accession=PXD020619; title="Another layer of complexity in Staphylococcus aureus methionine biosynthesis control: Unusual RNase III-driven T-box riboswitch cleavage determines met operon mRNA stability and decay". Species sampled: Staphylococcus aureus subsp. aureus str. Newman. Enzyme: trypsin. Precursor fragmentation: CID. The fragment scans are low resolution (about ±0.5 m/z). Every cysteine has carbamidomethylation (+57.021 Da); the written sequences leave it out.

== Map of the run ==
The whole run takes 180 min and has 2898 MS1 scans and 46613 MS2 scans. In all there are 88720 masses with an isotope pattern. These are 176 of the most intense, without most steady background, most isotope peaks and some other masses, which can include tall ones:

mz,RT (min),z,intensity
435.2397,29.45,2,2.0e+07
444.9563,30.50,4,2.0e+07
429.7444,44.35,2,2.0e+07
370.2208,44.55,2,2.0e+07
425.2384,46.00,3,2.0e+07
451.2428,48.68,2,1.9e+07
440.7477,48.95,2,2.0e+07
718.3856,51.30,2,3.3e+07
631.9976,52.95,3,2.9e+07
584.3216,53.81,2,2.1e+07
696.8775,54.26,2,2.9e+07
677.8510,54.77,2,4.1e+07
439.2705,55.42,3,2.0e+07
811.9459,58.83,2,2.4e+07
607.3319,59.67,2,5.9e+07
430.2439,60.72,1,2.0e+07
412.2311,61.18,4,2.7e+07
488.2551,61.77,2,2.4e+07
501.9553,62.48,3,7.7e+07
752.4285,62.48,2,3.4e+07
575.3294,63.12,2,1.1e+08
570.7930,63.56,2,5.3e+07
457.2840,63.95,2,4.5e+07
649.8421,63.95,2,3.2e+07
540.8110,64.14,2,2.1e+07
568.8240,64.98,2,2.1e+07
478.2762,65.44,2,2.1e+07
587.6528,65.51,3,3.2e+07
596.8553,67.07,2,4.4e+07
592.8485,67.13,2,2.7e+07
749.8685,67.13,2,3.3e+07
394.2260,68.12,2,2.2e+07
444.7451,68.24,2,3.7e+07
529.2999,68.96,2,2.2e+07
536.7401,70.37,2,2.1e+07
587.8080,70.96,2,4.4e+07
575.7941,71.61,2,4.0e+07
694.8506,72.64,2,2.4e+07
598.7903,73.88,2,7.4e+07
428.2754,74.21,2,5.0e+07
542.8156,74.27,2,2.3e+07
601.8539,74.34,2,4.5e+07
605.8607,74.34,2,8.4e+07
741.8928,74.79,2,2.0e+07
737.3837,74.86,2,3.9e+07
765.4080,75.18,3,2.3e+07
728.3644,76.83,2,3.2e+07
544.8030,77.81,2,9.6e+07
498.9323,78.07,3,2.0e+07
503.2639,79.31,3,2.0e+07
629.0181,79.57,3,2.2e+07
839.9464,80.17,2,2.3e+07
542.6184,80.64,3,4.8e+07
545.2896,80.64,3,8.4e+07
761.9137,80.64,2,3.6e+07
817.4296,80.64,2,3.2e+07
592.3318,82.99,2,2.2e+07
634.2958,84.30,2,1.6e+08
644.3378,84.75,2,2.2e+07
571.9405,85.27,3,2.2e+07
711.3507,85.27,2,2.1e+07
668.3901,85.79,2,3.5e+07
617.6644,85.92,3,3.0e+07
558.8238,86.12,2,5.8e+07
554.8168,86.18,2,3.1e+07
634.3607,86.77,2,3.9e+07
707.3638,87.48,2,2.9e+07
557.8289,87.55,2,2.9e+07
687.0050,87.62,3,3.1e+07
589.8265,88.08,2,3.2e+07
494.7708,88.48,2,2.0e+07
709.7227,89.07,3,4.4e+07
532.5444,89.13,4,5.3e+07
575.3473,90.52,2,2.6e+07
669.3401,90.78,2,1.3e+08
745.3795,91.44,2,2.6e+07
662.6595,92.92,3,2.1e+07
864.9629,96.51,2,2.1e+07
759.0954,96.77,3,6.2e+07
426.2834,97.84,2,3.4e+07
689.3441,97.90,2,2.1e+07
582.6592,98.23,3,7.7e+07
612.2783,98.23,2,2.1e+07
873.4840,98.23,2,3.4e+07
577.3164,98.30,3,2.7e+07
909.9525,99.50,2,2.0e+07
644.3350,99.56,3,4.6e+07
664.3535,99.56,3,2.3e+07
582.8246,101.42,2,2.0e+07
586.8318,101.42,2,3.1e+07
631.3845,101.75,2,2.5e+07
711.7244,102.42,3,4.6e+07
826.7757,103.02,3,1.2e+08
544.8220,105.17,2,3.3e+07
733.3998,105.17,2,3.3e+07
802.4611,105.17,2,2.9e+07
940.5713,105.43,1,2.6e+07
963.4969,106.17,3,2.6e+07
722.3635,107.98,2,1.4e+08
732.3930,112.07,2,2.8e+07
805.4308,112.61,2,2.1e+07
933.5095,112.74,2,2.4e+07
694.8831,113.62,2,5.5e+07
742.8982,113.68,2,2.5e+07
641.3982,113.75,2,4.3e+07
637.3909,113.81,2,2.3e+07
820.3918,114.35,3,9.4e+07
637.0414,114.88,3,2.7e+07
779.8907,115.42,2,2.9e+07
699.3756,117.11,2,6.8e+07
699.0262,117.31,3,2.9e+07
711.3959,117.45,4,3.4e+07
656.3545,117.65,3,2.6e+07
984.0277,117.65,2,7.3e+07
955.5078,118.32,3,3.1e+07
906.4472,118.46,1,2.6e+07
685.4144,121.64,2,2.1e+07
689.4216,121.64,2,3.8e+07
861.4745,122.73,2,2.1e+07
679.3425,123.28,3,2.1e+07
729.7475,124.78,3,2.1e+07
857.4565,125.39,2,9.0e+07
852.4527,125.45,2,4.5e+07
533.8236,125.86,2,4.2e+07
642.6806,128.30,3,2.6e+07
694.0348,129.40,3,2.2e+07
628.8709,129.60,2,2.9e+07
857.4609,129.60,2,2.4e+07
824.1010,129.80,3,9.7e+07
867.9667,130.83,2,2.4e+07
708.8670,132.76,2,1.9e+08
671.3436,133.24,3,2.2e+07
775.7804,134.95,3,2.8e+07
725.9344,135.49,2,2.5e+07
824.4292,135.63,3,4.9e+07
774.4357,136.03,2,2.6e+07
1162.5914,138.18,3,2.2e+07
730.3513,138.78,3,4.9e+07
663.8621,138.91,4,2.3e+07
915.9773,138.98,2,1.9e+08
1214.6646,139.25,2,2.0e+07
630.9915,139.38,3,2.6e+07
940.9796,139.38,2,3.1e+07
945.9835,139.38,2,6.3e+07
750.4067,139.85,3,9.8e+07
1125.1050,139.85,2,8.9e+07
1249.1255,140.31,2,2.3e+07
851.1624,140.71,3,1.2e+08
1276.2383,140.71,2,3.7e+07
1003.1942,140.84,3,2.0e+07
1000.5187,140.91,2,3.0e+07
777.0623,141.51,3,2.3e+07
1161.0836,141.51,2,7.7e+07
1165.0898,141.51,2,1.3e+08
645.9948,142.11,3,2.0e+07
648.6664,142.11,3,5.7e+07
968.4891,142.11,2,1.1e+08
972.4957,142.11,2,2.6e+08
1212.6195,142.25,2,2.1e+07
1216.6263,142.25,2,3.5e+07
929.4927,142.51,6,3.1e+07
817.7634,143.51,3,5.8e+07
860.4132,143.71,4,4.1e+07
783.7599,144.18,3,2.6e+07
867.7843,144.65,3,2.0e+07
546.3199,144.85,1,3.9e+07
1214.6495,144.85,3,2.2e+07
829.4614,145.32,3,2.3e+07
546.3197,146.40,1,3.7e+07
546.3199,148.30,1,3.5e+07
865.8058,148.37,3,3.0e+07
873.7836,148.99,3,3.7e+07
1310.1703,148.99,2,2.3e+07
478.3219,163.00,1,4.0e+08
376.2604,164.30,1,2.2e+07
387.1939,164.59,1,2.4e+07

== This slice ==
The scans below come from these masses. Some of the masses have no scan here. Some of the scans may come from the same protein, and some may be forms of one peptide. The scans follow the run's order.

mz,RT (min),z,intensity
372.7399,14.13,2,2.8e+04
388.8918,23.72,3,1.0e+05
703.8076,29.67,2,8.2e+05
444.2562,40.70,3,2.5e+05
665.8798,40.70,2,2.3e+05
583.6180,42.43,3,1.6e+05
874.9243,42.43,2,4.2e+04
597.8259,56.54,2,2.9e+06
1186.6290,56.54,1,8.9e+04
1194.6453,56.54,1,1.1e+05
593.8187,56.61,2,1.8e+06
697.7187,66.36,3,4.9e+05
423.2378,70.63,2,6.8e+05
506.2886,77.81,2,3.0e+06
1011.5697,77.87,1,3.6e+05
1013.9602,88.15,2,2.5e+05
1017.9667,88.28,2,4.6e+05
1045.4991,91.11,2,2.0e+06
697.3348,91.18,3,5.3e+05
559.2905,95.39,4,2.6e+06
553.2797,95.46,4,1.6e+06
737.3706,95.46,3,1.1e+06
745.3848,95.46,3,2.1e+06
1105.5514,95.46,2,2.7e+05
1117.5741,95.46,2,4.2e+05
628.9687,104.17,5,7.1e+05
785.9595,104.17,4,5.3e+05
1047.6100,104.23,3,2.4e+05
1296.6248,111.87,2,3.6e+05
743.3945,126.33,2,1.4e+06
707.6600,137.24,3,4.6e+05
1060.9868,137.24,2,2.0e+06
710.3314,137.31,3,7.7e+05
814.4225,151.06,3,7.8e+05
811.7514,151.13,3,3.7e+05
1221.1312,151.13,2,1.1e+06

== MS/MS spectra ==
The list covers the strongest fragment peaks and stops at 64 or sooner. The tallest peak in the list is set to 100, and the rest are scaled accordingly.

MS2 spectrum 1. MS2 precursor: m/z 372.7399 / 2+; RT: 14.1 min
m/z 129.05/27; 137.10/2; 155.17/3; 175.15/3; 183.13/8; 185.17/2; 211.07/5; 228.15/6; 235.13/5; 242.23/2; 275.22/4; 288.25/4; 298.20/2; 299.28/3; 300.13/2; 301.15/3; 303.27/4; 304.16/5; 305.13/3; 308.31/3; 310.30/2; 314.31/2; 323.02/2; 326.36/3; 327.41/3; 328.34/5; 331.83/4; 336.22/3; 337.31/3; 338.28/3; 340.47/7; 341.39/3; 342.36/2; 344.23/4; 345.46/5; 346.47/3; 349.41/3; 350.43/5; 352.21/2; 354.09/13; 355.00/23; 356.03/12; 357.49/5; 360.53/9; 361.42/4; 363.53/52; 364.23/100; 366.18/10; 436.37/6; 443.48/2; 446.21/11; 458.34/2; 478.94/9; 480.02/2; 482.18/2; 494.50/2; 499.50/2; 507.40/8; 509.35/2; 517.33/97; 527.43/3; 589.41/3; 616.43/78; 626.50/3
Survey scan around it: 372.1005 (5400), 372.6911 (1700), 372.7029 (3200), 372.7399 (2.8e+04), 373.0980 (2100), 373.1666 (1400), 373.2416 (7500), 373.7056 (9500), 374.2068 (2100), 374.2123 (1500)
Call: KVAGTLR
Estimated confidence: 0.99
Identified fragments:
| m/z | ion |
|---|---|
| 175.15 | y1 |
| 288.25 | y2 |
| 446.21 | y4 |
| 517.33 | y5 |
| 616.43 | y6 |
| 228.15 | b2 |
| 299.28 | b3 |
| 211.07 | b2-NH3 |
| 363.53 | precursor-H2O^2+ |

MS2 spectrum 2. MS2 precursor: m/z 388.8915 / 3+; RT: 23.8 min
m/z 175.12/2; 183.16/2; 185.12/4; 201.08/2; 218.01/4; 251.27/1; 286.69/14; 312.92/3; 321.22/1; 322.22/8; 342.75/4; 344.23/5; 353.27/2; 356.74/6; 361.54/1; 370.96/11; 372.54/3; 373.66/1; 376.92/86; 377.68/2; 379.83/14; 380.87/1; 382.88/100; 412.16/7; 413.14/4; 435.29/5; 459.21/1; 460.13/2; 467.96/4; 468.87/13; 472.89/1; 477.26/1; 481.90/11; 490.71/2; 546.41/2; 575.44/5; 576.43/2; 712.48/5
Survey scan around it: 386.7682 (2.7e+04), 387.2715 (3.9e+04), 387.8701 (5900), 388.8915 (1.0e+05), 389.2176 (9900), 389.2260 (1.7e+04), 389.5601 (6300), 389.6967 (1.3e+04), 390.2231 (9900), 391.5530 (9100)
Call: EVLK(+8)DHLHR(+10)
Estimated confidence: 0.99
Identified fragments:
| m/z | ion |
|---|---|
| 185.12 | y1 |
| 322.22 | y2 |
| 435.29 | y3 |
| 286.69 | y4^2+ |
| 344.23 | y5^2+ |
| 412.16 | y6^2+ |
| 468.87 | y7^2+ |
| 575.44 | b5-H2O |
| 712.48 | b6-H2O |
| 356.74 | b6-H2O^2+ |
| 481.90 | b8-H2O^2+ |
| 201.08 | a2 |
| 382.88 | precursor-H2O^3+ |
| 576.43 | b5-H2O 13C |

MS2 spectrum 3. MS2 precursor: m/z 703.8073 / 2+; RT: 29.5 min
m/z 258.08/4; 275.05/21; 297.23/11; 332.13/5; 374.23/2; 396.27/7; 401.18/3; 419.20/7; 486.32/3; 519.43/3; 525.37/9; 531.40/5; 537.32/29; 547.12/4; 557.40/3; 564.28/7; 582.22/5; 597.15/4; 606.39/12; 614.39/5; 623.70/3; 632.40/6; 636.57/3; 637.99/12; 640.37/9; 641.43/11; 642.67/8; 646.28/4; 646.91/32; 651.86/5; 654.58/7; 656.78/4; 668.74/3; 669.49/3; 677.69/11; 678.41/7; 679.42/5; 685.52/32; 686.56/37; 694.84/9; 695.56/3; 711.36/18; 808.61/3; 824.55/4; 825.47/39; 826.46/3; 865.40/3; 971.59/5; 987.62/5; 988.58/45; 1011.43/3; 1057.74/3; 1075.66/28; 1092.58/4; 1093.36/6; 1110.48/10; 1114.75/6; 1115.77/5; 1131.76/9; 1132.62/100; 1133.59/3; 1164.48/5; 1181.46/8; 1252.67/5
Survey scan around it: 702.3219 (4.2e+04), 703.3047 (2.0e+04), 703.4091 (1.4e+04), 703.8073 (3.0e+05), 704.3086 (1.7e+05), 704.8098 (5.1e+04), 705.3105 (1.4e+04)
Call: NCGSYNGEEVAAK(+8)
Estimated confidence: 0.99
Identified fragments:
| m/z | ion |
|---|---|
| 297.23 | y3 |
| 396.27 | y4 |
| 525.37 | y5 |
| 711.36 | y7 |
| 825.47 | y8 |
| 988.58 | y9 |
| 1075.66 | y10 |
| 1132.62 | y11 |
| 646.91 | y12^2+ |
| 275.05 | b2 |
| 332.13 | b3 |
| 419.20 | b4 |
| 582.22 | b5 |
| 1011.43 | b9 |
| 1110.48 | b10 |
| 1181.46 | b11 |
| 1252.67 | b12 |
| 971.59 | y9-NH3 |
| 637.99 | y12-H2O^2+ |
| 258.08 | b2-NH3 |
| 401.18 | b4-H2O |
| 564.28 | b5-H2O |
| 678.41 | b6-H2O |
| 865.40 | b8-NH3 |
| 1092.58 | b10-H2O |
| 1093.36 | b10-NH3 |
| 1164.48 | b11-NH3 |
| 694.84 | precursor-H2O^2+ |
| 826.46 | y8 13C |
| 1133.59 | y11 13C |

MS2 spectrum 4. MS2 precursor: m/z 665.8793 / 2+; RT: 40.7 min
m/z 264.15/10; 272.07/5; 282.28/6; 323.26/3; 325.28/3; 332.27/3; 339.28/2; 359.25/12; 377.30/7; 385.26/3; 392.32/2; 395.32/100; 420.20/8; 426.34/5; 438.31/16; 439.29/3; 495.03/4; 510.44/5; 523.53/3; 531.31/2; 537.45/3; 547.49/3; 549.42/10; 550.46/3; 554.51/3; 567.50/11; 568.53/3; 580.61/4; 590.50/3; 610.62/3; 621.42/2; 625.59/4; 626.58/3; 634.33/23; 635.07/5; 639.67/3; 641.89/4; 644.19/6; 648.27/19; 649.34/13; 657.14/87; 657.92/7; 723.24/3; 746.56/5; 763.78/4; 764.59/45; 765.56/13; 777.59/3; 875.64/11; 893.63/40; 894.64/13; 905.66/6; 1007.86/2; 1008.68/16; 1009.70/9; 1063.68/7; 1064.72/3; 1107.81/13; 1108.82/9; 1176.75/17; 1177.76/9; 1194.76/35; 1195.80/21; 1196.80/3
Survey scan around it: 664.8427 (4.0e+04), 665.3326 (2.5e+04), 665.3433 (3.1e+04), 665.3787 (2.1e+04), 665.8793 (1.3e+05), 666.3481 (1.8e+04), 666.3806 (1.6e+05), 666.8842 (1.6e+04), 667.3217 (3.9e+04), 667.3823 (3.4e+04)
Call: K(+8)SVDEPLQTGIK(+8)
Estimated confidence: 0.99
Identified fragments:
| m/z | ion |
|---|---|
| 426.34 | y4 |
| 764.59 | y7 |
| 893.63 | y8 |
| 1008.68 | y9 |
| 1107.81 | y10 |
| 1194.76 | y11 |
| 323.26 | b3 |
| 438.31 | b4 |
| 567.50 | b5 |
| 777.59 | b7 |
| 905.66 | b8 |
| 1063.68 | b10 |
| 1176.75 | b11 |
| 537.45 | y5-NH3 |
| 746.56 | y7-H2O |
| 875.64 | y8-H2O |
| 549.42 | b5-H2O |
| 657.14 | precursor-H2O^2+ |
| 439.29 | b4 13C |
| 568.53 | b5 13C |
| 765.56 | y7 13C |
| 894.64 | y8 13C |
| 1009.70 | y9 13C |
| 1064.72 | b10 13C |
| 1108.82 | y10 13C |
| 1195.80 | y11 13C |

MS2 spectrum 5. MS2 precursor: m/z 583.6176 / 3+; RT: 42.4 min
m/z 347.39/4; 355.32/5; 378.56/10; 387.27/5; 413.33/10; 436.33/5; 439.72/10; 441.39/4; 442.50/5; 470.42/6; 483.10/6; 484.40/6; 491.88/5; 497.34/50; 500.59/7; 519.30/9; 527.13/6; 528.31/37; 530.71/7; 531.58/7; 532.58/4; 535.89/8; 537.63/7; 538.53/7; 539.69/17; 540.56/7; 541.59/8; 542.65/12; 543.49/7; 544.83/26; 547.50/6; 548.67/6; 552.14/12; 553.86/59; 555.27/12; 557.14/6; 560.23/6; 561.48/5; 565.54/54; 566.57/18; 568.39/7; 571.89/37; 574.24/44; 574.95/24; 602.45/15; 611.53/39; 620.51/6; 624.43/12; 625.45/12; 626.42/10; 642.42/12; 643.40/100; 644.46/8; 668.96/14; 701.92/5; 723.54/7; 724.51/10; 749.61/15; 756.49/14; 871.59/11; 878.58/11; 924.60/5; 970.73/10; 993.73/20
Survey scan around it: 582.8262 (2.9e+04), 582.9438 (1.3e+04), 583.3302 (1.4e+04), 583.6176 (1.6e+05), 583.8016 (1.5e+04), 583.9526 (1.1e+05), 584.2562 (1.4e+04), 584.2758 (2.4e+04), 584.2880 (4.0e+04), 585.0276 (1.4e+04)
Call: K(+8)PITATEEDLDDNNR(+10)
Estimated confidence: 0.99
Identified fragments:
| m/z | ion |
|---|---|
| 413.33 | y3 |
| 528.31 | y4 |
| 643.40 | y5 |
| 756.49 | y6 |
| 871.59 | y7 |
| 436.33 | y7^2+ |
| 565.54 | y9^2+ |
| 701.92 | y12^2+ |
| 347.39 | b3 |
| 519.30 | b5 |
| 620.51 | b6 |
| 749.61 | b7 |
| 878.58 | b8 |
| 439.72 | b8^2+ |
| 993.73 | b9 |
| 497.34 | b9^2+ |
| 553.86 | b10^2+ |
| 611.53 | b11^2+ |
| 668.96 | b12^2+ |
| 625.45 | y5-H2O |
| 642.42 | y11-H2O^2+ |
| 602.45 | b6-H2O or b11-H2O^2+ |
| 644.46 | y5 13C |

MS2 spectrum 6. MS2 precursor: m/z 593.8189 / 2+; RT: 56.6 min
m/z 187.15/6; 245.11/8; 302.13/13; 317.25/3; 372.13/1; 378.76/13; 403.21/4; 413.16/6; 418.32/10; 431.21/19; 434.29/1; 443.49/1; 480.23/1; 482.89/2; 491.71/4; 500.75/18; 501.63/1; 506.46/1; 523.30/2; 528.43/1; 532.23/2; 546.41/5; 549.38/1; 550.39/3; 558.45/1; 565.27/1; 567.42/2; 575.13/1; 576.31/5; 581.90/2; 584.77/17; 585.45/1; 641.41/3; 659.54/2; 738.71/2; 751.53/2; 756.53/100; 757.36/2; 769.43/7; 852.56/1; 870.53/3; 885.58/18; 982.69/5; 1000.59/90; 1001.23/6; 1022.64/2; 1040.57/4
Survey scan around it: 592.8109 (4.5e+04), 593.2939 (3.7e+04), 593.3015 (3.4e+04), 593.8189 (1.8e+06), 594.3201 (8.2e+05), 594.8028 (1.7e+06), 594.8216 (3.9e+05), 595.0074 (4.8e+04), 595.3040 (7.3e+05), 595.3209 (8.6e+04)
Call: SVDEPLQTGIK
Estimated confidence: 0.99
Identified fragments:
| m/z | ion |
|---|---|
| 317.25 | y3 |
| 418.32 | y4 |
| 546.41 | y5 |
| 756.53 | y7 |
| 378.76 | y7^2+ |
| 885.58 | y8 |
| 1000.59 | y9 |
| 500.75 | y9^2+ |
| 550.39 | y10^2+ |
| 187.15 | b2 |
| 302.13 | b3 |
| 431.21 | b4 |
| 769.43 | b7 |
| 870.53 | b8 |
| 1040.57 | b10 |
| 982.69 | y9-H2O |
| 413.16 | b4-H2O |
| 751.53 | b7-H2O |
| 1022.64 | b10-H2O |
| 403.21 | a4 |
| 584.77 | precursor-H2O^2+ |
| 757.36 | y7 13C |

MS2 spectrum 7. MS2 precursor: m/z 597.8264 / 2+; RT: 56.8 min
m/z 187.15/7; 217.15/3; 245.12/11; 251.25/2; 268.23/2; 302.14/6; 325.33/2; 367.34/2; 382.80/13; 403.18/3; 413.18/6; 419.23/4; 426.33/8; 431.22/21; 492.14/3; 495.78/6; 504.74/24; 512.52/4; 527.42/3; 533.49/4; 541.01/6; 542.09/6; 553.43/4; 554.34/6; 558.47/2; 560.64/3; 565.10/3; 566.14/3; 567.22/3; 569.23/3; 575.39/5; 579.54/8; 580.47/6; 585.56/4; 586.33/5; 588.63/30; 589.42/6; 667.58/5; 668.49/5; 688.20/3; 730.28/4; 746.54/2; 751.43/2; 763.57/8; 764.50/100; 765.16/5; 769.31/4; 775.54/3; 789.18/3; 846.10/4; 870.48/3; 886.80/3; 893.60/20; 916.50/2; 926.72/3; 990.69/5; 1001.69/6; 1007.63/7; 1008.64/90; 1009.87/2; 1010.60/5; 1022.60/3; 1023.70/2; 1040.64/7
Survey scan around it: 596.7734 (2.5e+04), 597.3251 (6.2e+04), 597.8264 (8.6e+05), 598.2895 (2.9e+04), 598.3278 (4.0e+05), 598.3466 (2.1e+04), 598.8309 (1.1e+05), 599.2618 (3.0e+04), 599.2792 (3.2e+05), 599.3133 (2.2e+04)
Relative to scan 6, the neutral mass is about 8.02 Da heavier. Shared peaks include that scan's b2, b3, b4, b8 and b10. Moved by the same mass, divided by the ion's charge: that scan's y3 to 325.33, y4 to 426.33, y7 to 764.50, y7^2+ to 382.80, y8 to 893.60.
Call: SVDEPLQTGIK(+8)
Estimated confidence: 0.99
Identified fragments:
| m/z | ion |
|---|---|
| 268.23 | y2 |
| 325.33 | y3 |
| 426.33 | y4 |
| 764.50 | y7 |
| 382.80 | y7^2+ |
| 893.60 | y8 |
| 1008.64 | y9 |
| 504.74 | y9^2+ |
| 187.15 | b2 |
| 302.14 | b3 |
| 431.22 | b4 |
| 870.48 | b8 |
| 1040.64 | b10 |
| 251.25 | y2-NH3 |
| 746.54 | y7-H2O |
| 413.18 | b4-H2O |
| 751.43 | b7-H2O |
| 1022.60 | b10-H2O |
| 403.18 | a4 |
| 588.63 | precursor-H2O^2+ |
| 1023.70 | b10-H2O 13C |

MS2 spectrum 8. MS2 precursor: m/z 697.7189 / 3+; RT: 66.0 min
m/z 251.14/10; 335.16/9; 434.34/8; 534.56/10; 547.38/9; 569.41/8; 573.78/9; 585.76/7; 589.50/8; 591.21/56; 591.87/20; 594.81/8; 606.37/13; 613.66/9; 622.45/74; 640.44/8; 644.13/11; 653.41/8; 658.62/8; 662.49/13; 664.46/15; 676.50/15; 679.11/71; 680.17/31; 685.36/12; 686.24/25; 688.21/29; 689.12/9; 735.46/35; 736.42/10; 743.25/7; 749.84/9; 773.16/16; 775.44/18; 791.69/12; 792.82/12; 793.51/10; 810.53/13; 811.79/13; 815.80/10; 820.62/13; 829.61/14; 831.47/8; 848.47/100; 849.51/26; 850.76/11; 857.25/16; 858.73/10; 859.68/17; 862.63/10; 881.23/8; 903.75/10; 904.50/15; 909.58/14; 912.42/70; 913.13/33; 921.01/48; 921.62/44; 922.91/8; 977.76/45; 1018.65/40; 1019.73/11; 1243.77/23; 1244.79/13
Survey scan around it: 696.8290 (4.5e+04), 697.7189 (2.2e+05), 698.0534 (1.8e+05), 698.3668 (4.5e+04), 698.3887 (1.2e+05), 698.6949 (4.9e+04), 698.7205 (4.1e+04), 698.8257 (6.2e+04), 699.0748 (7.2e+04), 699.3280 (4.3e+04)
Call: HLQQVELPKNEVEIVSTK
Estimated confidence: 0.99
Identified fragments:
| m/z | ion |
|---|---|
| 335.16 | y3 |
| 434.34 | y4 |
| 547.38 | y5 |
| 676.50 | y6 |
| 775.44 | y7 |
| 904.50 | y8 |
| 1018.65 | y9 |
| 573.78 | y10^2+ |
| 1243.77 | y11 |
| 622.45 | y11^2+ |
| 679.11 | y12^2+ |
| 857.25 | y15^2+ |
| 921.01 | y16^2+ |
| 977.76 | y17^2+ |
| 251.14 | b2 |
| 606.37 | b5 |
| 735.46 | b6 |
| 848.47 | b7 |
| 594.81 | b10^2+ |
| 773.16 | b13^2+ |
| 829.61 | b14^2+ |
| 922.91 | b16^2+ |
| 589.50 | b5-NH3 |
| 831.47 | b7-NH3 |
| 820.62 | b14-H2O^2+ or a7 |
| 736.42 | b6 13C |
| 849.51 | b7 13C |
| 1019.73 | y9 13C |
| 1244.79 | y11 13C |

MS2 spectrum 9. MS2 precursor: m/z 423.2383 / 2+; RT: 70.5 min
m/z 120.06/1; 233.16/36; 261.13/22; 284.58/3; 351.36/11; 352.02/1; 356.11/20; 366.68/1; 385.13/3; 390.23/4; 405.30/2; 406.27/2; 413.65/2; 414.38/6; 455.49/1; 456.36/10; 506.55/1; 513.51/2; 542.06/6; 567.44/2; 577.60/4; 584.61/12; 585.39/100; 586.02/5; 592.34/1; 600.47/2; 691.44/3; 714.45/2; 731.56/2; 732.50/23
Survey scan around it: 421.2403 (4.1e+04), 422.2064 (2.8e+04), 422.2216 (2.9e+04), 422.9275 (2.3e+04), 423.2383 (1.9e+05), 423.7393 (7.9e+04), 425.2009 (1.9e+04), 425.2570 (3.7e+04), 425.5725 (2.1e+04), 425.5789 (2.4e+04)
Call: LFEAMVK(+8)
Estimated confidence: 0.99
Identified fragments:
| m/z | ion |
|---|---|
| 456.36 | y4 |
| 585.39 | y5 |
| 732.50 | y6 |
| 261.13 | b2 |
| 390.23 | b3 |
| 592.34 | b5 |
| 691.44 | b6 |
| 567.44 | y5-H2O |
| 714.45 | y6-H2O |
| 233.16 | a2 |
| 414.38 | precursor-H2O^2+ |

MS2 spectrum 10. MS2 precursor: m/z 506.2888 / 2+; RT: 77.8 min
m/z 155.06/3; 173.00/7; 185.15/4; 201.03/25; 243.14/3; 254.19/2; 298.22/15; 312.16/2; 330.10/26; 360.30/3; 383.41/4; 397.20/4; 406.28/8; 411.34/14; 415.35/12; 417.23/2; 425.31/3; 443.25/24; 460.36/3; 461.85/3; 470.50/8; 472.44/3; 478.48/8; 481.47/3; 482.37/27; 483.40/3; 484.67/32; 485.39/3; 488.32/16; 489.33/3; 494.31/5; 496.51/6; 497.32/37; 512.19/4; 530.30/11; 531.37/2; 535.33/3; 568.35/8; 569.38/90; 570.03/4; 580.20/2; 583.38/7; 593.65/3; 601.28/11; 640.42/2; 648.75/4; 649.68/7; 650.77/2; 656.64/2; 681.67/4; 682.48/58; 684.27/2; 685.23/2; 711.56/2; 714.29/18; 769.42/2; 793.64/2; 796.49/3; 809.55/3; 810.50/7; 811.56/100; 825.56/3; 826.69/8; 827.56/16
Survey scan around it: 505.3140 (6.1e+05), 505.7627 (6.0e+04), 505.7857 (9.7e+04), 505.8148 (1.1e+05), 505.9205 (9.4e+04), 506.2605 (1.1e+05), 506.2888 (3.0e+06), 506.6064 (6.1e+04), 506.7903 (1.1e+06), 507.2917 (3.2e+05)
Call: AEEISALLR(+10)
Estimated confidence: 0.99
Identified fragments:
| m/z | ion |
|---|---|
| 185.15 | y1 |
| 298.22 | y2 |
| 411.34 | y3 |
| 482.37 | y4 |
| 569.38 | y5 |
| 682.48 | y6 |
| 811.56 | y7 |
| 201.03 | b2 |
| 330.10 | b3 |
| 443.25 | b4 |
| 530.30 | b5 |
| 601.28 | b6 |
| 714.29 | b7 |
| 827.56 | b8 |
| 312.16 | b3-H2O |
| 425.31 | b4-H2O |
| 512.19 | b5-H2O |
| 583.38 | b6-H2O |
| 809.55 | b8-H2O |
| 497.32 | precursor-H2O^2+ |
| 483.40 | y4 13C |
| 531.37 | b5 13C |

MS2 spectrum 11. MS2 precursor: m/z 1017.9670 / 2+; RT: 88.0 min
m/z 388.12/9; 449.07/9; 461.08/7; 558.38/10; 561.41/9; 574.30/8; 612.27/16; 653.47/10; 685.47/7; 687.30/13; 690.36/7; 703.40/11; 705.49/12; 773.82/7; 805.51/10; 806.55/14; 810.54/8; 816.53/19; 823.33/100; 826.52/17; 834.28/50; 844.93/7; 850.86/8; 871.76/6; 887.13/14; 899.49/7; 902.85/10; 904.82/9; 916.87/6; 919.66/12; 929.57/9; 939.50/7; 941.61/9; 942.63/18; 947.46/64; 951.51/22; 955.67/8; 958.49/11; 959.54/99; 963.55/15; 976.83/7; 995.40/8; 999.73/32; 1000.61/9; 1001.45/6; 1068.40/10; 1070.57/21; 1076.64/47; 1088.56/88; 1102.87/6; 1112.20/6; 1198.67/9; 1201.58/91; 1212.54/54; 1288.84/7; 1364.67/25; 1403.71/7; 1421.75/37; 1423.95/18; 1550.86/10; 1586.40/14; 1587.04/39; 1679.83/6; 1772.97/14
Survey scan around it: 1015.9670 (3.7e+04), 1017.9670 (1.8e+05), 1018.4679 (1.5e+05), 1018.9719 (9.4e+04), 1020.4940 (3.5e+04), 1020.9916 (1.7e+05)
Call: LLEEEGYIEK(+8)PNYGEED
Estimated confidence: 0.99
Identified fragments:
| m/z | ion |
|---|---|
| 449.07 | y4 |
| 612.27 | y5 |
| 823.33 | y7 |
| 959.54 | y8 |
| 1088.56 | y9 |
| 1201.58 | y10 |
| 1364.67 | y11 |
| 1421.75 | y12 |
| 1550.86 | y13 |
| 1679.83 | y14 |
| 904.82 | y15^2+ |
| 834.28 | b7 |
| 947.46 | b8 |
| 1076.64 | b9 |
| 1212.54 | b10 |
| 1423.95 | b12 |
| 1587.04 | b13 |
| 1772.97 | b15 |
| 887.13 | b15^2+ |
| 951.51 | b16^2+ |
| 941.61 | y8-H2O |
| 1070.57 | y9-H2O |
| 1403.71 | y12-H2O |
| 653.47 | b6-H2O |
| 816.53 | b7-H2O |
| 929.57 | b8-H2O |
| 806.55 | a7 |

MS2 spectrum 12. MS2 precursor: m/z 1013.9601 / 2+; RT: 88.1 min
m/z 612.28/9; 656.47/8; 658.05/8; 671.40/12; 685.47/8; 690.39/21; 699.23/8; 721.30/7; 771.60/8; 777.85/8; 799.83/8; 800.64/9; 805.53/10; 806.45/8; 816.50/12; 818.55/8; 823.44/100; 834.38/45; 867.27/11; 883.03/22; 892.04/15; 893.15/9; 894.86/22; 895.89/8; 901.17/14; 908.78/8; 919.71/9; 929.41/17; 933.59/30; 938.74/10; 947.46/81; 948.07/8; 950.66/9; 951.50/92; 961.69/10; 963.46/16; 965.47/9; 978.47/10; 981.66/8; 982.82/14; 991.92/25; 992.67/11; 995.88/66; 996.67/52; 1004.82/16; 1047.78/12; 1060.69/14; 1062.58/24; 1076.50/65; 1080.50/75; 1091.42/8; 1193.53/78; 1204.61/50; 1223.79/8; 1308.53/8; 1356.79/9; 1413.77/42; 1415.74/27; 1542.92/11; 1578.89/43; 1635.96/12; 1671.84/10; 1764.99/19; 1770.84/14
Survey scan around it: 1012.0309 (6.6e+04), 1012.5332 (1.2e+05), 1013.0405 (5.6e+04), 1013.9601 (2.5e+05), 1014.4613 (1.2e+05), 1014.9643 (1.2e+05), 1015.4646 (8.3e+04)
Relative to scan 11, the neutral mass is about 8.01 Da lighter. The peaks in common include that scan's b7, b8, b9, y5 and y7. Moved by the same mass, divided by the ion's charge: scan 11's b10 to 1204.61, b12 to 1415.74, b13 to 1578.89, b15 to 1764.99, b15^2+ to 883.03.
Call: LLEEEGYIEKPNYGEED
Estimated confidence: 0.99
Identified fragments:
| m/z | ion |
|---|---|
| 612.28 | y5 |
| 823.44 | y7 |
| 951.50 | y8 |
| 1080.50 | y9 |
| 1193.53 | y10 |
| 1356.79 | y11 |
| 1413.77 | y12 |
| 1542.92 | y13 |
| 1671.84 | y14 |
| 901.17 | y15^2+ |
| 671.40 | b6 |
| 834.38 | b7 |
| 947.46 | b8 |
| 1076.50 | b9 |
| 1204.61 | b10 |
| 1415.74 | b12 |
| 1578.89 | b13 |
| 1635.96 | b14 |
| 818.55 | b14^2+ |
| 1764.99 | b15 |
| 883.03 | b15^2+ |
| 1062.58 | y9-H2O |
| 816.50 | b7-H2O |
| 929.41 | b8-H2O |
| 1004.82 | precursor-H2O^2+ |

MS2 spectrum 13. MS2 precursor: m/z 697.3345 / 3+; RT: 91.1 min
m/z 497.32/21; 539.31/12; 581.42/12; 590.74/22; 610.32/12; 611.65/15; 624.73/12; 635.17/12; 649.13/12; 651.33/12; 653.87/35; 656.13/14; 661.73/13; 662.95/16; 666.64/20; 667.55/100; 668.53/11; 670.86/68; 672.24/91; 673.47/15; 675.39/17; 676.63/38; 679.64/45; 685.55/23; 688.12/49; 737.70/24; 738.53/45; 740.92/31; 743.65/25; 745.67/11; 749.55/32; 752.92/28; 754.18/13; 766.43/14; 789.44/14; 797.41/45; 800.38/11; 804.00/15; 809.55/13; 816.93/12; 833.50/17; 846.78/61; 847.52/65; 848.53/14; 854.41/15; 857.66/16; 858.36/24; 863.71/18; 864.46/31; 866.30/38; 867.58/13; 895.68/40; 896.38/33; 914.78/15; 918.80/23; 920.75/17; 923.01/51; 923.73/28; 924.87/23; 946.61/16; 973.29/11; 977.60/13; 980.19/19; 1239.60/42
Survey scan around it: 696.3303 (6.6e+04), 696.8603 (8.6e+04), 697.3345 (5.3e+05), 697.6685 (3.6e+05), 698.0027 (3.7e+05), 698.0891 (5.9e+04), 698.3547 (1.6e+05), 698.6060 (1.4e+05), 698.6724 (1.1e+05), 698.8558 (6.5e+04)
Call: YVNNPNGSYDDIAGIVNEK(+8)
Estimated confidence: 0.99
Identified fragments:
| m/z | ion |
|---|---|
| 497.32 | y4 |
| 610.32 | y5 |
| 667.55 | y6 |
| 738.53 | y7 |
| 666.64 | y12^2+ |
| 800.38 | y15^2+ |
| 857.66 | y16^2+ |
| 914.78 | y17^2+ |
| 1239.60 | b11 |
| 740.92 | b14^2+ |
| 797.41 | b15^2+ |
| 846.78 | b16^2+ or b8 |
| 668.53 | y6 13C |

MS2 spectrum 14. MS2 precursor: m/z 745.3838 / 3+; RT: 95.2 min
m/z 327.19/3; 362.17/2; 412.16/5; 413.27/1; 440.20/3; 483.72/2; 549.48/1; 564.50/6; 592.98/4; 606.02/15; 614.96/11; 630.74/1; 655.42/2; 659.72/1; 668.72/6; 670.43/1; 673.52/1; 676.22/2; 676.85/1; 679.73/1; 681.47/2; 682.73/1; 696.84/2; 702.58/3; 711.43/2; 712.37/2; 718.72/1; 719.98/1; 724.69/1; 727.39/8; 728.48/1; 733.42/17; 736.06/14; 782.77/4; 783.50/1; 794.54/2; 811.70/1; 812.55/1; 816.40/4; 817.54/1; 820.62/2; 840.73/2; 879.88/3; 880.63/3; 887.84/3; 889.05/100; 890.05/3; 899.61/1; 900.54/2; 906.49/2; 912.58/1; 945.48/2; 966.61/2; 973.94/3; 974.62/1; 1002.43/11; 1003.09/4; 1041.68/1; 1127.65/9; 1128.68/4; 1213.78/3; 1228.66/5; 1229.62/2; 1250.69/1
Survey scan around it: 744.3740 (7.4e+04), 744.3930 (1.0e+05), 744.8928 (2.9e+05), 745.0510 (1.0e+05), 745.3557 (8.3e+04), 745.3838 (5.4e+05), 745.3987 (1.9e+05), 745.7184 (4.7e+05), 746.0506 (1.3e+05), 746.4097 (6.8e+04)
Call: ETGGLPDAEK(+8)FDTAINEFK(+8)K(+8)
Estimated confidence: 0.99
Identified fragments:
| m/z | ion |
|---|---|
| 681.47 | y5 |
| 794.54 | y6 |
| 1228.66 | y10 |
| 614.96 | y10^2+ |
| 889.05 | y15^2+ |
| 945.48 | y16^2+ |
| 973.94 | y17^2+ |
| 1002.43 | y18^2+ |
| 702.58 | y19^3+ |
| 606.02 | y10-H2O^2+ |
| 327.19 | b4-H2O |
| 440.20 | b5-H2O |
| 1229.62 | y10 13C |

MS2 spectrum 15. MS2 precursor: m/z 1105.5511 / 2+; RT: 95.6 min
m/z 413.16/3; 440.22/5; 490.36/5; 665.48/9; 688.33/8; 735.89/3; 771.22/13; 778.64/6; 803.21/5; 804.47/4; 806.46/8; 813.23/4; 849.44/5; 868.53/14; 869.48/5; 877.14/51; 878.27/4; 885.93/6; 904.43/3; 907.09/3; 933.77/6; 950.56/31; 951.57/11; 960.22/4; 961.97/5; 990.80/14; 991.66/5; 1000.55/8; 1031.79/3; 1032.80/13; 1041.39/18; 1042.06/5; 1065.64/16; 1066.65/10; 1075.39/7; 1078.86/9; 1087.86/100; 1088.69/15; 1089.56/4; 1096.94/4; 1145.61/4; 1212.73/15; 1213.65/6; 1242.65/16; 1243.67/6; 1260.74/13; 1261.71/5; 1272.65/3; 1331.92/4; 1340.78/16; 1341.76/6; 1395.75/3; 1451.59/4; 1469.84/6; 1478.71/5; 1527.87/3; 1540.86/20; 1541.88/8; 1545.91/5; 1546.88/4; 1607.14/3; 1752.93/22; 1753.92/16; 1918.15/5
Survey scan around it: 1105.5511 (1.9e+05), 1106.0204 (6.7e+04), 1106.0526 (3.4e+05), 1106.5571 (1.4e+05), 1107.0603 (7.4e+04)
Compared with scan 14, this peptide measures about 24.04 Da lighter. Shifted by that mass, divided by the ion's charge: scan 14's y15^2+ to 877.14, y16^2+ to 933.77, y17^2+ to 961.97, y18^2+ to 990.80.
Call: ETGGLPDAEKFDTAINEFKK
Estimated confidence: 0.99
Identified fragments:
| m/z | ion |
|---|---|
| 665.48 | y5 |
| 778.64 | y6 |
| 849.44 | y7 |
| 950.56 | y8 |
| 1065.64 | y9 |
| 1212.73 | y10 |
| 1340.78 | y11 |
| 1469.84 | y12 |
| 1540.86 | y13 |
| 771.22 | y13^2+ |
| 1752.93 | y15 |
| 877.14 | y15^2+ |
| 933.77 | y16^2+ |
| 961.97 | y17^2+ |
| 990.80 | y18^2+ |
| 1041.39 | y19^2+ |
| 1145.61 | b11 |
| 1260.74 | b12 |
| 1545.91 | b15 |
| 440.22 | b5-H2O |
| 1242.65 | b12-H2O |
| 1527.87 | b15-H2O |
| 951.57 | y8 13C |
| 1066.65 | y9 13C |
| 1213.65 | y10 13C |
| 1261.71 | b12 13C |
| 1341.76 | y11 13C |
| 1541.88 | y13 13C |
| 1546.88 | b15 13C |
| 1753.92 | y15 13C |

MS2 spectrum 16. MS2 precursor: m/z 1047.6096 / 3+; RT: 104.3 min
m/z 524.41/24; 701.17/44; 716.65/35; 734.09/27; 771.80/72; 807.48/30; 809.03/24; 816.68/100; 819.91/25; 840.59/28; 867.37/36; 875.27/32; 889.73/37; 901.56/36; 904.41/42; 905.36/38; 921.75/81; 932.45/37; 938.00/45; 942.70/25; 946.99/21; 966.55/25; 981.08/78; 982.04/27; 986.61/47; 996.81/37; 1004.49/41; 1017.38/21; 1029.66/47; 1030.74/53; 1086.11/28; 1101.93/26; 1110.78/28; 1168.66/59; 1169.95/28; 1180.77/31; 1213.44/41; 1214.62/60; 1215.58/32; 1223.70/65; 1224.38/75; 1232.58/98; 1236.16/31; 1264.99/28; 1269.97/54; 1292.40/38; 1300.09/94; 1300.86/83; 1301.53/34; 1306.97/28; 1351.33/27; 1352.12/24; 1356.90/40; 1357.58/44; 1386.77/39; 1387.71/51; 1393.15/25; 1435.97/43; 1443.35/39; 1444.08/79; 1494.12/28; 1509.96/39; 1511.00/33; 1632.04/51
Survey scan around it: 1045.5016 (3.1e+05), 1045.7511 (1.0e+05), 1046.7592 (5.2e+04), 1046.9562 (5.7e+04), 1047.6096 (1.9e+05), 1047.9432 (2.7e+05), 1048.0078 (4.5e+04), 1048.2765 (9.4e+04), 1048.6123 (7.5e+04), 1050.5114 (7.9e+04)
Call: TVEVLK(+8)QDQNK(+8)PLPVEHQVLIIYALTK(+8)
Estimated confidence: 0.99
Identified fragments:
| m/z | ion |
|---|---|
| 716.65 | y6 |
| 942.70 | y8 |
| 1169.95 | y10 |
| 1306.97 | y11 |
| 1435.97 | y12 |
| 1632.04 | y14 |
| 816.68 | y14^2+ |
| 1110.78 | y19^2+ |
| 1168.66 | y20^2+ |
| 1232.58 | y21^2+ |
| 867.37 | y22^3+ |
| 1356.90 | y23^2+ |
| 1509.96 | b13 |
| 986.61 | b17^2+ |
| 701.17 | b18^3+ |
| 734.09 | b19^3+ |
| 771.80 | b20^3+ |
| 1213.44 | b21^2+ |
| 1269.97 | b22^2+ |
| 1351.33 | b23^2+ |
| 901.56 | b23^3+ |
| 1386.77 | b24^2+ |
| 1443.35 | b25^2+ |
| 1494.12 | b26^2+ |
| 1101.93 | y19-H2O^2+ |
| 524.41 | b5-H2O |
| 921.75 | b8 or y16^2+ |
| 1511.00 | b13 13C |

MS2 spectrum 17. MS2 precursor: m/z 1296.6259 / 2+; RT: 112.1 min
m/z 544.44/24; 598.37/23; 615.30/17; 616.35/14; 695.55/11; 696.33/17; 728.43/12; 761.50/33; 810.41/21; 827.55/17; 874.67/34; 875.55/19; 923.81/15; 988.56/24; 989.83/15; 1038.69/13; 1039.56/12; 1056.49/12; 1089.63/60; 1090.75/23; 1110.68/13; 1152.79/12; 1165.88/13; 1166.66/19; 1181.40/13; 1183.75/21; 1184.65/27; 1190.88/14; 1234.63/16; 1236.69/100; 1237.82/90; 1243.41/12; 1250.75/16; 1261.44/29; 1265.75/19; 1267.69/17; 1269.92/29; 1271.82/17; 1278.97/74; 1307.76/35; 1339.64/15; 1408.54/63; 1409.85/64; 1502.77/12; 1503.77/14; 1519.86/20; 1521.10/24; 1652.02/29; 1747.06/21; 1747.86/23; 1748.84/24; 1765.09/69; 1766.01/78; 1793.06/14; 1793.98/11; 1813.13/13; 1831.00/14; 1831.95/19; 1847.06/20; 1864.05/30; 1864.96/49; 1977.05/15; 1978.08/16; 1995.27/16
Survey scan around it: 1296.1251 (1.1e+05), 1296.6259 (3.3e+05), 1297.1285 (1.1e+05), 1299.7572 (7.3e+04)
Call: DEELEIVNNQTAFTNLYEQGEK(+8)
Estimated confidence: 0.90
Identified fragments:
| m/z | ion |
|---|---|
| 761.50 | y6 |
| 874.67 | y7 |
| 988.56 | y8 |
| 1089.63 | y9 |
| 1236.69 | y10 |
| 1307.76 | y11 |
| 1765.09 | y15 |
| 1864.05 | y16 |
| 616.35 | b5 |
| 1056.49 | b9 |
| 1184.65 | b10 |
| 1503.77 | b13 |
| 1831.95 | b16 |
| 1519.86 | y13-NH3 |
| 810.41 | b7-H2O |
| 1038.69 | b9-H2O |
| 1166.66 | b10-H2O |
| 1267.69 | b11-H2O |
| 1339.64 | b12-NH3 |
| 598.37 | y5 or b5-H2O |
| 1977.05 | y17 or b17-H2O |
| 875.55 | y7 13C |
| 1090.75 | y9 13C |
| 1237.82 | y10 13C |
| 1766.01 | y15 13C |

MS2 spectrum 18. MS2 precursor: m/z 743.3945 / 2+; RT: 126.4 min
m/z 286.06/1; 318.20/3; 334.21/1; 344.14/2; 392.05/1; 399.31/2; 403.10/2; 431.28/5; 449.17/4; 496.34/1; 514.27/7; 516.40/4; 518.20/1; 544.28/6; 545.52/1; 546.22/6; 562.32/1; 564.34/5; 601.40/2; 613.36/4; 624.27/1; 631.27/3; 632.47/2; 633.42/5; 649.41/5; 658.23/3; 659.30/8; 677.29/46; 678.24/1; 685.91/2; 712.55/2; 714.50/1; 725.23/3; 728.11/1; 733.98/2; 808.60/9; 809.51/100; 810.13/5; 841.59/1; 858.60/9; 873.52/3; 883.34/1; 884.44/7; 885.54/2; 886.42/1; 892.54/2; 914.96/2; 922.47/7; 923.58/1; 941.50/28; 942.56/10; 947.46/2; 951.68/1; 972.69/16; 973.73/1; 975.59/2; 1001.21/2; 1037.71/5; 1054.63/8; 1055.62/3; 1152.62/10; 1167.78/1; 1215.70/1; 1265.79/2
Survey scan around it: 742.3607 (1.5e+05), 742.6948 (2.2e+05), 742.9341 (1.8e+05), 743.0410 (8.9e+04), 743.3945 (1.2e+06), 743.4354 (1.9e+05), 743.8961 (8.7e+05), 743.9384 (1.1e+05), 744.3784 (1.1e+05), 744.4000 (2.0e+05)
Call: GYLDDIPVVDITR(+10)
Estimated confidence: 0.99
Identified fragments:
| m/z | ion |
|---|---|
| 399.31 | y3 |
| 514.27 | y4 |
| 613.36 | y5 |
| 809.51 | y7 |
| 922.47 | y8 |
| 1037.71 | y9 |
| 1152.62 | y10 |
| 633.42 | y11^2+ |
| 449.17 | b4 |
| 564.34 | b5 |
| 677.29 | b6 |
| 873.52 | b8 |
| 972.69 | b9 |
| 431.28 | b4-H2O |
| 546.22 | b5-H2O |
| 659.30 | b6-H2O |
| 649.41 | a6 |
| 678.24 | b6 13C |
| 923.58 | y8 13C |
| 973.73 | b9 13C |

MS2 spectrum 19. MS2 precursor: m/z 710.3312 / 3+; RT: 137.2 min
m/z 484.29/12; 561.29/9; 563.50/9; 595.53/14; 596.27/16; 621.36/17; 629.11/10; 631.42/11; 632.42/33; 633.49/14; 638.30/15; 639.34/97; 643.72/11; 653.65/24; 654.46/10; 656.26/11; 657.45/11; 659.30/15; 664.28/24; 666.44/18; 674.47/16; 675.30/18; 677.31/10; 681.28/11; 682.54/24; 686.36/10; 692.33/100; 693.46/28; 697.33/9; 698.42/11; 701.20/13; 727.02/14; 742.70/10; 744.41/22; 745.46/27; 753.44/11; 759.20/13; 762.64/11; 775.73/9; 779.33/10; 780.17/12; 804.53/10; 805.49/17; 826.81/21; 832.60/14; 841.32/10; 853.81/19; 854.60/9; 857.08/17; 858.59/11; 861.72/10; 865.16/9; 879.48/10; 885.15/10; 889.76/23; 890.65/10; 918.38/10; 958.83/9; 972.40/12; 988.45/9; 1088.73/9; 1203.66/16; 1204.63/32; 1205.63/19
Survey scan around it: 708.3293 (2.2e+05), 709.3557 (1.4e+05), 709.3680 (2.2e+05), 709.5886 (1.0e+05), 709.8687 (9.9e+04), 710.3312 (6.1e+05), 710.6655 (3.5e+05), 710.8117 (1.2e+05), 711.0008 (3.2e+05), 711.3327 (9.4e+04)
Call: ELESFAQFGSDLDEFTASK(+8)
Estimated confidence: 0.70
Identified fragments:
| m/z | ion |
|---|---|
| 561.29 | y5 |
| 918.38 | y8 |
| 727.02 | y13^2+ |
| 762.64 | y14^2+ |
| 879.48 | y16^2+ |
| 677.31 | b6 |
| 858.59 | b15^2+ |
| 659.30 | b6-H2O |
| 805.49 | y7 or b7 |

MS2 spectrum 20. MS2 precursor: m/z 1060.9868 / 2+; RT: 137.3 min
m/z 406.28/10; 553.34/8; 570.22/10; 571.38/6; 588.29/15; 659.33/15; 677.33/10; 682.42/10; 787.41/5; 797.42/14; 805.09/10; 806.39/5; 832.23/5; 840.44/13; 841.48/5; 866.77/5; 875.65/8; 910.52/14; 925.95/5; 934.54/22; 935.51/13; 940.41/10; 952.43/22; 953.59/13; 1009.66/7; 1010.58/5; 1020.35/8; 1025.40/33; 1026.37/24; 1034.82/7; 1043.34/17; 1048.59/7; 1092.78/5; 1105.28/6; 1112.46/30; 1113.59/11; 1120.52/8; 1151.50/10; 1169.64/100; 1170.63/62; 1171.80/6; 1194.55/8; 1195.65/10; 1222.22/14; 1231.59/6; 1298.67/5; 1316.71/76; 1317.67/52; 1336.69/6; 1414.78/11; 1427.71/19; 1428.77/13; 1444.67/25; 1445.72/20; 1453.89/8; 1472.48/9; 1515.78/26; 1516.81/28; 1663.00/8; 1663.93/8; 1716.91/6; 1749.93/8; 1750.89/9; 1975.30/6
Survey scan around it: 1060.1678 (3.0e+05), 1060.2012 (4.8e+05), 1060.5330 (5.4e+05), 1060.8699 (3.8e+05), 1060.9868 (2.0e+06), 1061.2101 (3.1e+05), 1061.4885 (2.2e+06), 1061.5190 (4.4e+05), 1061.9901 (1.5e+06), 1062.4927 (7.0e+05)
Call: ELESFAQFGSDLDEFTASK
Estimated confidence: 0.99
Identified fragments:
| m/z | ion |
|---|---|
| 406.28 | y4 |
| 553.34 | y5 |
| 682.42 | y6 |
| 797.42 | y7 |
| 910.52 | y8 |
| 1025.40 | y9 |
| 1112.46 | y10 |
| 1169.64 | y11 |
| 1316.71 | y12 |
| 1444.67 | y13 |
| 1515.78 | y14 |
| 1663.00 | y15 |
| 832.23 | y15^2+ |
| 1749.93 | y16 |
| 875.65 | y16^2+ |
| 940.41 | y17^2+ |
| 677.33 | b6 |
| 952.43 | b8 |
| 1009.66 | b9 |
| 1151.50 | y11-H2O |
| 1298.67 | y12-H2O |
| 1427.71 | y13-NH3 |
| 588.29 | b5-H2O |
| 659.33 | b6-H2O |
| 787.41 | b7-H2O |
| 934.54 | b8-H2O |
| 1194.55 | b11-NH3 |
| 953.59 | b8 13C |
| 1010.58 | b9 13C |
| 1026.37 | y9 13C |
| 1113.59 | y10 13C |
| 1170.63 | y11 13C |
| 1317.67 | y12 13C |
| 1428.77 | y13-NH3 13C |
| 1445.72 | y13 13C |
| 1516.81 | y14 13C |
| 1663.93 | y15 13C |
| 1750.89 | y16 13C |

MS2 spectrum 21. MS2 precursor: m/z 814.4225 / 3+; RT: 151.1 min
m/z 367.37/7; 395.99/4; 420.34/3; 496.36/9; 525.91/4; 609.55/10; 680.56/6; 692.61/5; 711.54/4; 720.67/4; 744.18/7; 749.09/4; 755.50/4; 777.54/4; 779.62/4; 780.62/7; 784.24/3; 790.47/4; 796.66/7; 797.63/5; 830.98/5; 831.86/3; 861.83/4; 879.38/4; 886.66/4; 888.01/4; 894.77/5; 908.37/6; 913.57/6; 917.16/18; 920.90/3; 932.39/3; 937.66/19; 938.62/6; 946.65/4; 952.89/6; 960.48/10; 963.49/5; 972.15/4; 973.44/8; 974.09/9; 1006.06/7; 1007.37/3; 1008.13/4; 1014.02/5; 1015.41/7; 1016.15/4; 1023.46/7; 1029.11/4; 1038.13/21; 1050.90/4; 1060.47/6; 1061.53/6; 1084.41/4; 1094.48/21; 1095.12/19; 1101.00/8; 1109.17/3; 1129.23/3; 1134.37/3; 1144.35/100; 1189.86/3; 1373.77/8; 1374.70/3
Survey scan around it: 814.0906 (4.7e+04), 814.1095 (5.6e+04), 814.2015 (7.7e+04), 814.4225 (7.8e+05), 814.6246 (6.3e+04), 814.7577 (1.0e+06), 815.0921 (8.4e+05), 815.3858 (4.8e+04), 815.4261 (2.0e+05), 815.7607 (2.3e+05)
Call: IAVNDELSAFEDSIEQAIELVK(+8)
Estimated confidence: 0.99
Identified fragments:
| m/z | ion |
|---|---|
| 367.37 | y3 |
| 609.55 | y5 |
| 680.56 | y6 |
| 937.66 | y8 |
| 525.91 | y9^2+ |
| 1129.23 | y20^2+ |
| 755.50 | b7 |
| 913.57 | b9 |
| 917.16 | b17^2+ |
| 1038.13 | b19^2+ |
| 1094.48 | b20^2+ |
| 1144.35 | b21^2+ |
| 1373.77 | b13-H2O |
| 496.36 | y4 or b5-NH3 |
| 938.62 | y8 13C |

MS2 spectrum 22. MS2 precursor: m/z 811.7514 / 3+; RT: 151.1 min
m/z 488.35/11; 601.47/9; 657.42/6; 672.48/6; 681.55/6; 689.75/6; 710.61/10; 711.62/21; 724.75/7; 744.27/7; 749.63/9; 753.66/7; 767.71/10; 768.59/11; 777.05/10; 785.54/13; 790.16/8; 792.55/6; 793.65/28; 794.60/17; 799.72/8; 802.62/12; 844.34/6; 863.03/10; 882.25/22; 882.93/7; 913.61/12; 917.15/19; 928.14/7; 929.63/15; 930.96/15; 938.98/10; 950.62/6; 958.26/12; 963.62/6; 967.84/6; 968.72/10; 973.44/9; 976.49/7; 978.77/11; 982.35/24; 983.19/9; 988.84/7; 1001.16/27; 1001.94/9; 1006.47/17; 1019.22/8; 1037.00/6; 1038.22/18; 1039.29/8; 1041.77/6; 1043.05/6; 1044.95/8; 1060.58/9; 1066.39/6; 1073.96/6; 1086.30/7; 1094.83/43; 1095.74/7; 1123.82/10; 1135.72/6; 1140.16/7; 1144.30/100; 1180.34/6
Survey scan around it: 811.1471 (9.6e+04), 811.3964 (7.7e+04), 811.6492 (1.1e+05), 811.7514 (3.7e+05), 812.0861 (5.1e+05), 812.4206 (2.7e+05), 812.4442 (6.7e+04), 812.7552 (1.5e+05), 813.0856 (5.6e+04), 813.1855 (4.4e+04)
Compared with scan 21, the neutral mass is about 8.01 Da lighter. Shared peaks include that scan's b9, b17^2+, b19^2+, b20^2+ and b21^2+. Moved by the same mass: that scan's y5 to 601.47, y6 to 672.48, y8 to 929.63.
Call: IAVNDELSAFEDSIEQAIELVK
Estimated confidence: 0.90
Identified fragments:
| m/z | ion |
|---|---|
| 488.35 | y4 |
| 601.47 | y5 |
| 672.48 | y6 |
| 929.63 | y8 |
| 913.61 | b9 |
| 1060.58 | b10 |
| 917.15 | b17^2+ |
| 973.44 | b18^2+ |
| 1038.22 | b19^2+ |
| 1094.83 | b20^2+ |
| 1144.30 | b21^2+ |

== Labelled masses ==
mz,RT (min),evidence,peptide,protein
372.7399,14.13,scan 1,KVAGTLR,atpA
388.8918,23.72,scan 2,EVLK(+8)DHLHR(+10),rsmH
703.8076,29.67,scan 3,NCGSYNGEEVAAK(+8),rpmF
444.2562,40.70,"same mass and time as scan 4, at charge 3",K(+8)SVDEPLQTGIK(+8),atpA
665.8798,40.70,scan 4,K(+8)SVDEPLQTGIK(+8),atpA
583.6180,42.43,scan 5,K(+8)PITATEEDLDDNNR(+10),rsmH
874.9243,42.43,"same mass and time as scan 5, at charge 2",K(+8)PITATEEDLDDNNR(+10),rsmH
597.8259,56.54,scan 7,SVDEPLQTGIK(+8),atpA
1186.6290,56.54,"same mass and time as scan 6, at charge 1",SVDEPLQTGIK,atpA
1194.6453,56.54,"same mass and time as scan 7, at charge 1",SVDEPLQTGIK(+8),atpA
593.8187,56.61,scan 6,SVDEPLQTGIK,atpA
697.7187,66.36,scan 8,HLQQVELPKNEVEIVSTK,carA
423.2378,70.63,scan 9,LFEAMVK(+8),purQ
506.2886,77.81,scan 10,AEEISALLR(+10),atpA
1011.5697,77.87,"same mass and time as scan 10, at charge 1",AEEISALLR(+10),atpA
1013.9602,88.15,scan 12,LLEEEGYIEKPNYGEED,coaE
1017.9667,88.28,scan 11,LLEEEGYIEK(+8)PNYGEED,coaE
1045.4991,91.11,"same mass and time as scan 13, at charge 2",YVNNPNGSYDDIAGIVNEK(+8),purQ
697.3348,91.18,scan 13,YVNNPNGSYDDIAGIVNEK(+8),purQ
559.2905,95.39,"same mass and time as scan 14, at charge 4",ETGGLPDAEK(+8)FDTAINEFK(+8)K(+8),atpA
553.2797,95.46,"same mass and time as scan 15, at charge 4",ETGGLPDAEKFDTAINEFKK,atpA
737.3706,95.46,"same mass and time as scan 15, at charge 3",ETGGLPDAEKFDTAINEFKK,atpA
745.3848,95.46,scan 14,ETGGLPDAEK(+8)FDTAINEFK(+8)K(+8),atpA
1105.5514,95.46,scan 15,ETGGLPDAEKFDTAINEFKK,atpA
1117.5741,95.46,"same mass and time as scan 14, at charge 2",ETGGLPDAEK(+8)FDTAINEFK(+8)K(+8),atpA
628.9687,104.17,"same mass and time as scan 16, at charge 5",TVEVLK(+8)QDQNK(+8)PLPVEHQVLIIYALTK(+8),atpA
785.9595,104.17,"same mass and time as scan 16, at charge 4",TVEVLK(+8)QDQNK(+8)PLPVEHQVLIIYALTK(+8),atpA
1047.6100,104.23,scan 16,TVEVLK(+8)QDQNK(+8)PLPVEHQVLIIYALTK(+8),atpA
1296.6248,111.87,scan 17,DEELEIVNNQTAFTNLYEQGEK(+8),purQ (or a close relative)
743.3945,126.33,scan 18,GYLDDIPVVDITR(+10),atpA
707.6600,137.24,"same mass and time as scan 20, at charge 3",ELESFAQFGSDLDEFTASK,atpA
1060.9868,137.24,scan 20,ELESFAQFGSDLDEFTASK,atpA
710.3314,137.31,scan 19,ELESFAQFGSDLDEFTASK(+8) (uncertain),"atpA, if the peptide is right"
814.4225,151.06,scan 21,IAVNDELSAFEDSIEQAIELVK(+8),rsmH
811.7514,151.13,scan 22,IAVNDELSAFEDSIEQAIELVK,rsmH
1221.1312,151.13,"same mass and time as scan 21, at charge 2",IAVNDELSAFEDSIEQAIELVK(+8),rsmH

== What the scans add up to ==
- Scans 1, 4, 6, 7, 10, 14, 15, 16, 18 and 20: 8 peptides of ATP synthase subunit alpha (atpA, A6QIU9). These scans cover residues 5-13, 140-151, 377-383, 391-409, 416-455 and 477-496 of its 502 residues. Scan 19 may belong here too.
- Scans 2, 5, 21 and 22: 3 peptides of Ribosomal RNA small subunit methyltransferase H (rsmH, A6QG79). These scans cover residues 63-71, 211-232 and 284-298 of its 311 residues.
- Scans 9, 13 and 17: 3 peptides of Phosphoribosylformylglycinamidine synthase subunit PurQ (purQ, P65904). These scans cover residues 113-134, 166-184 and 210-216 of its 223 residues. 1 of the peptides could also come from a close relative.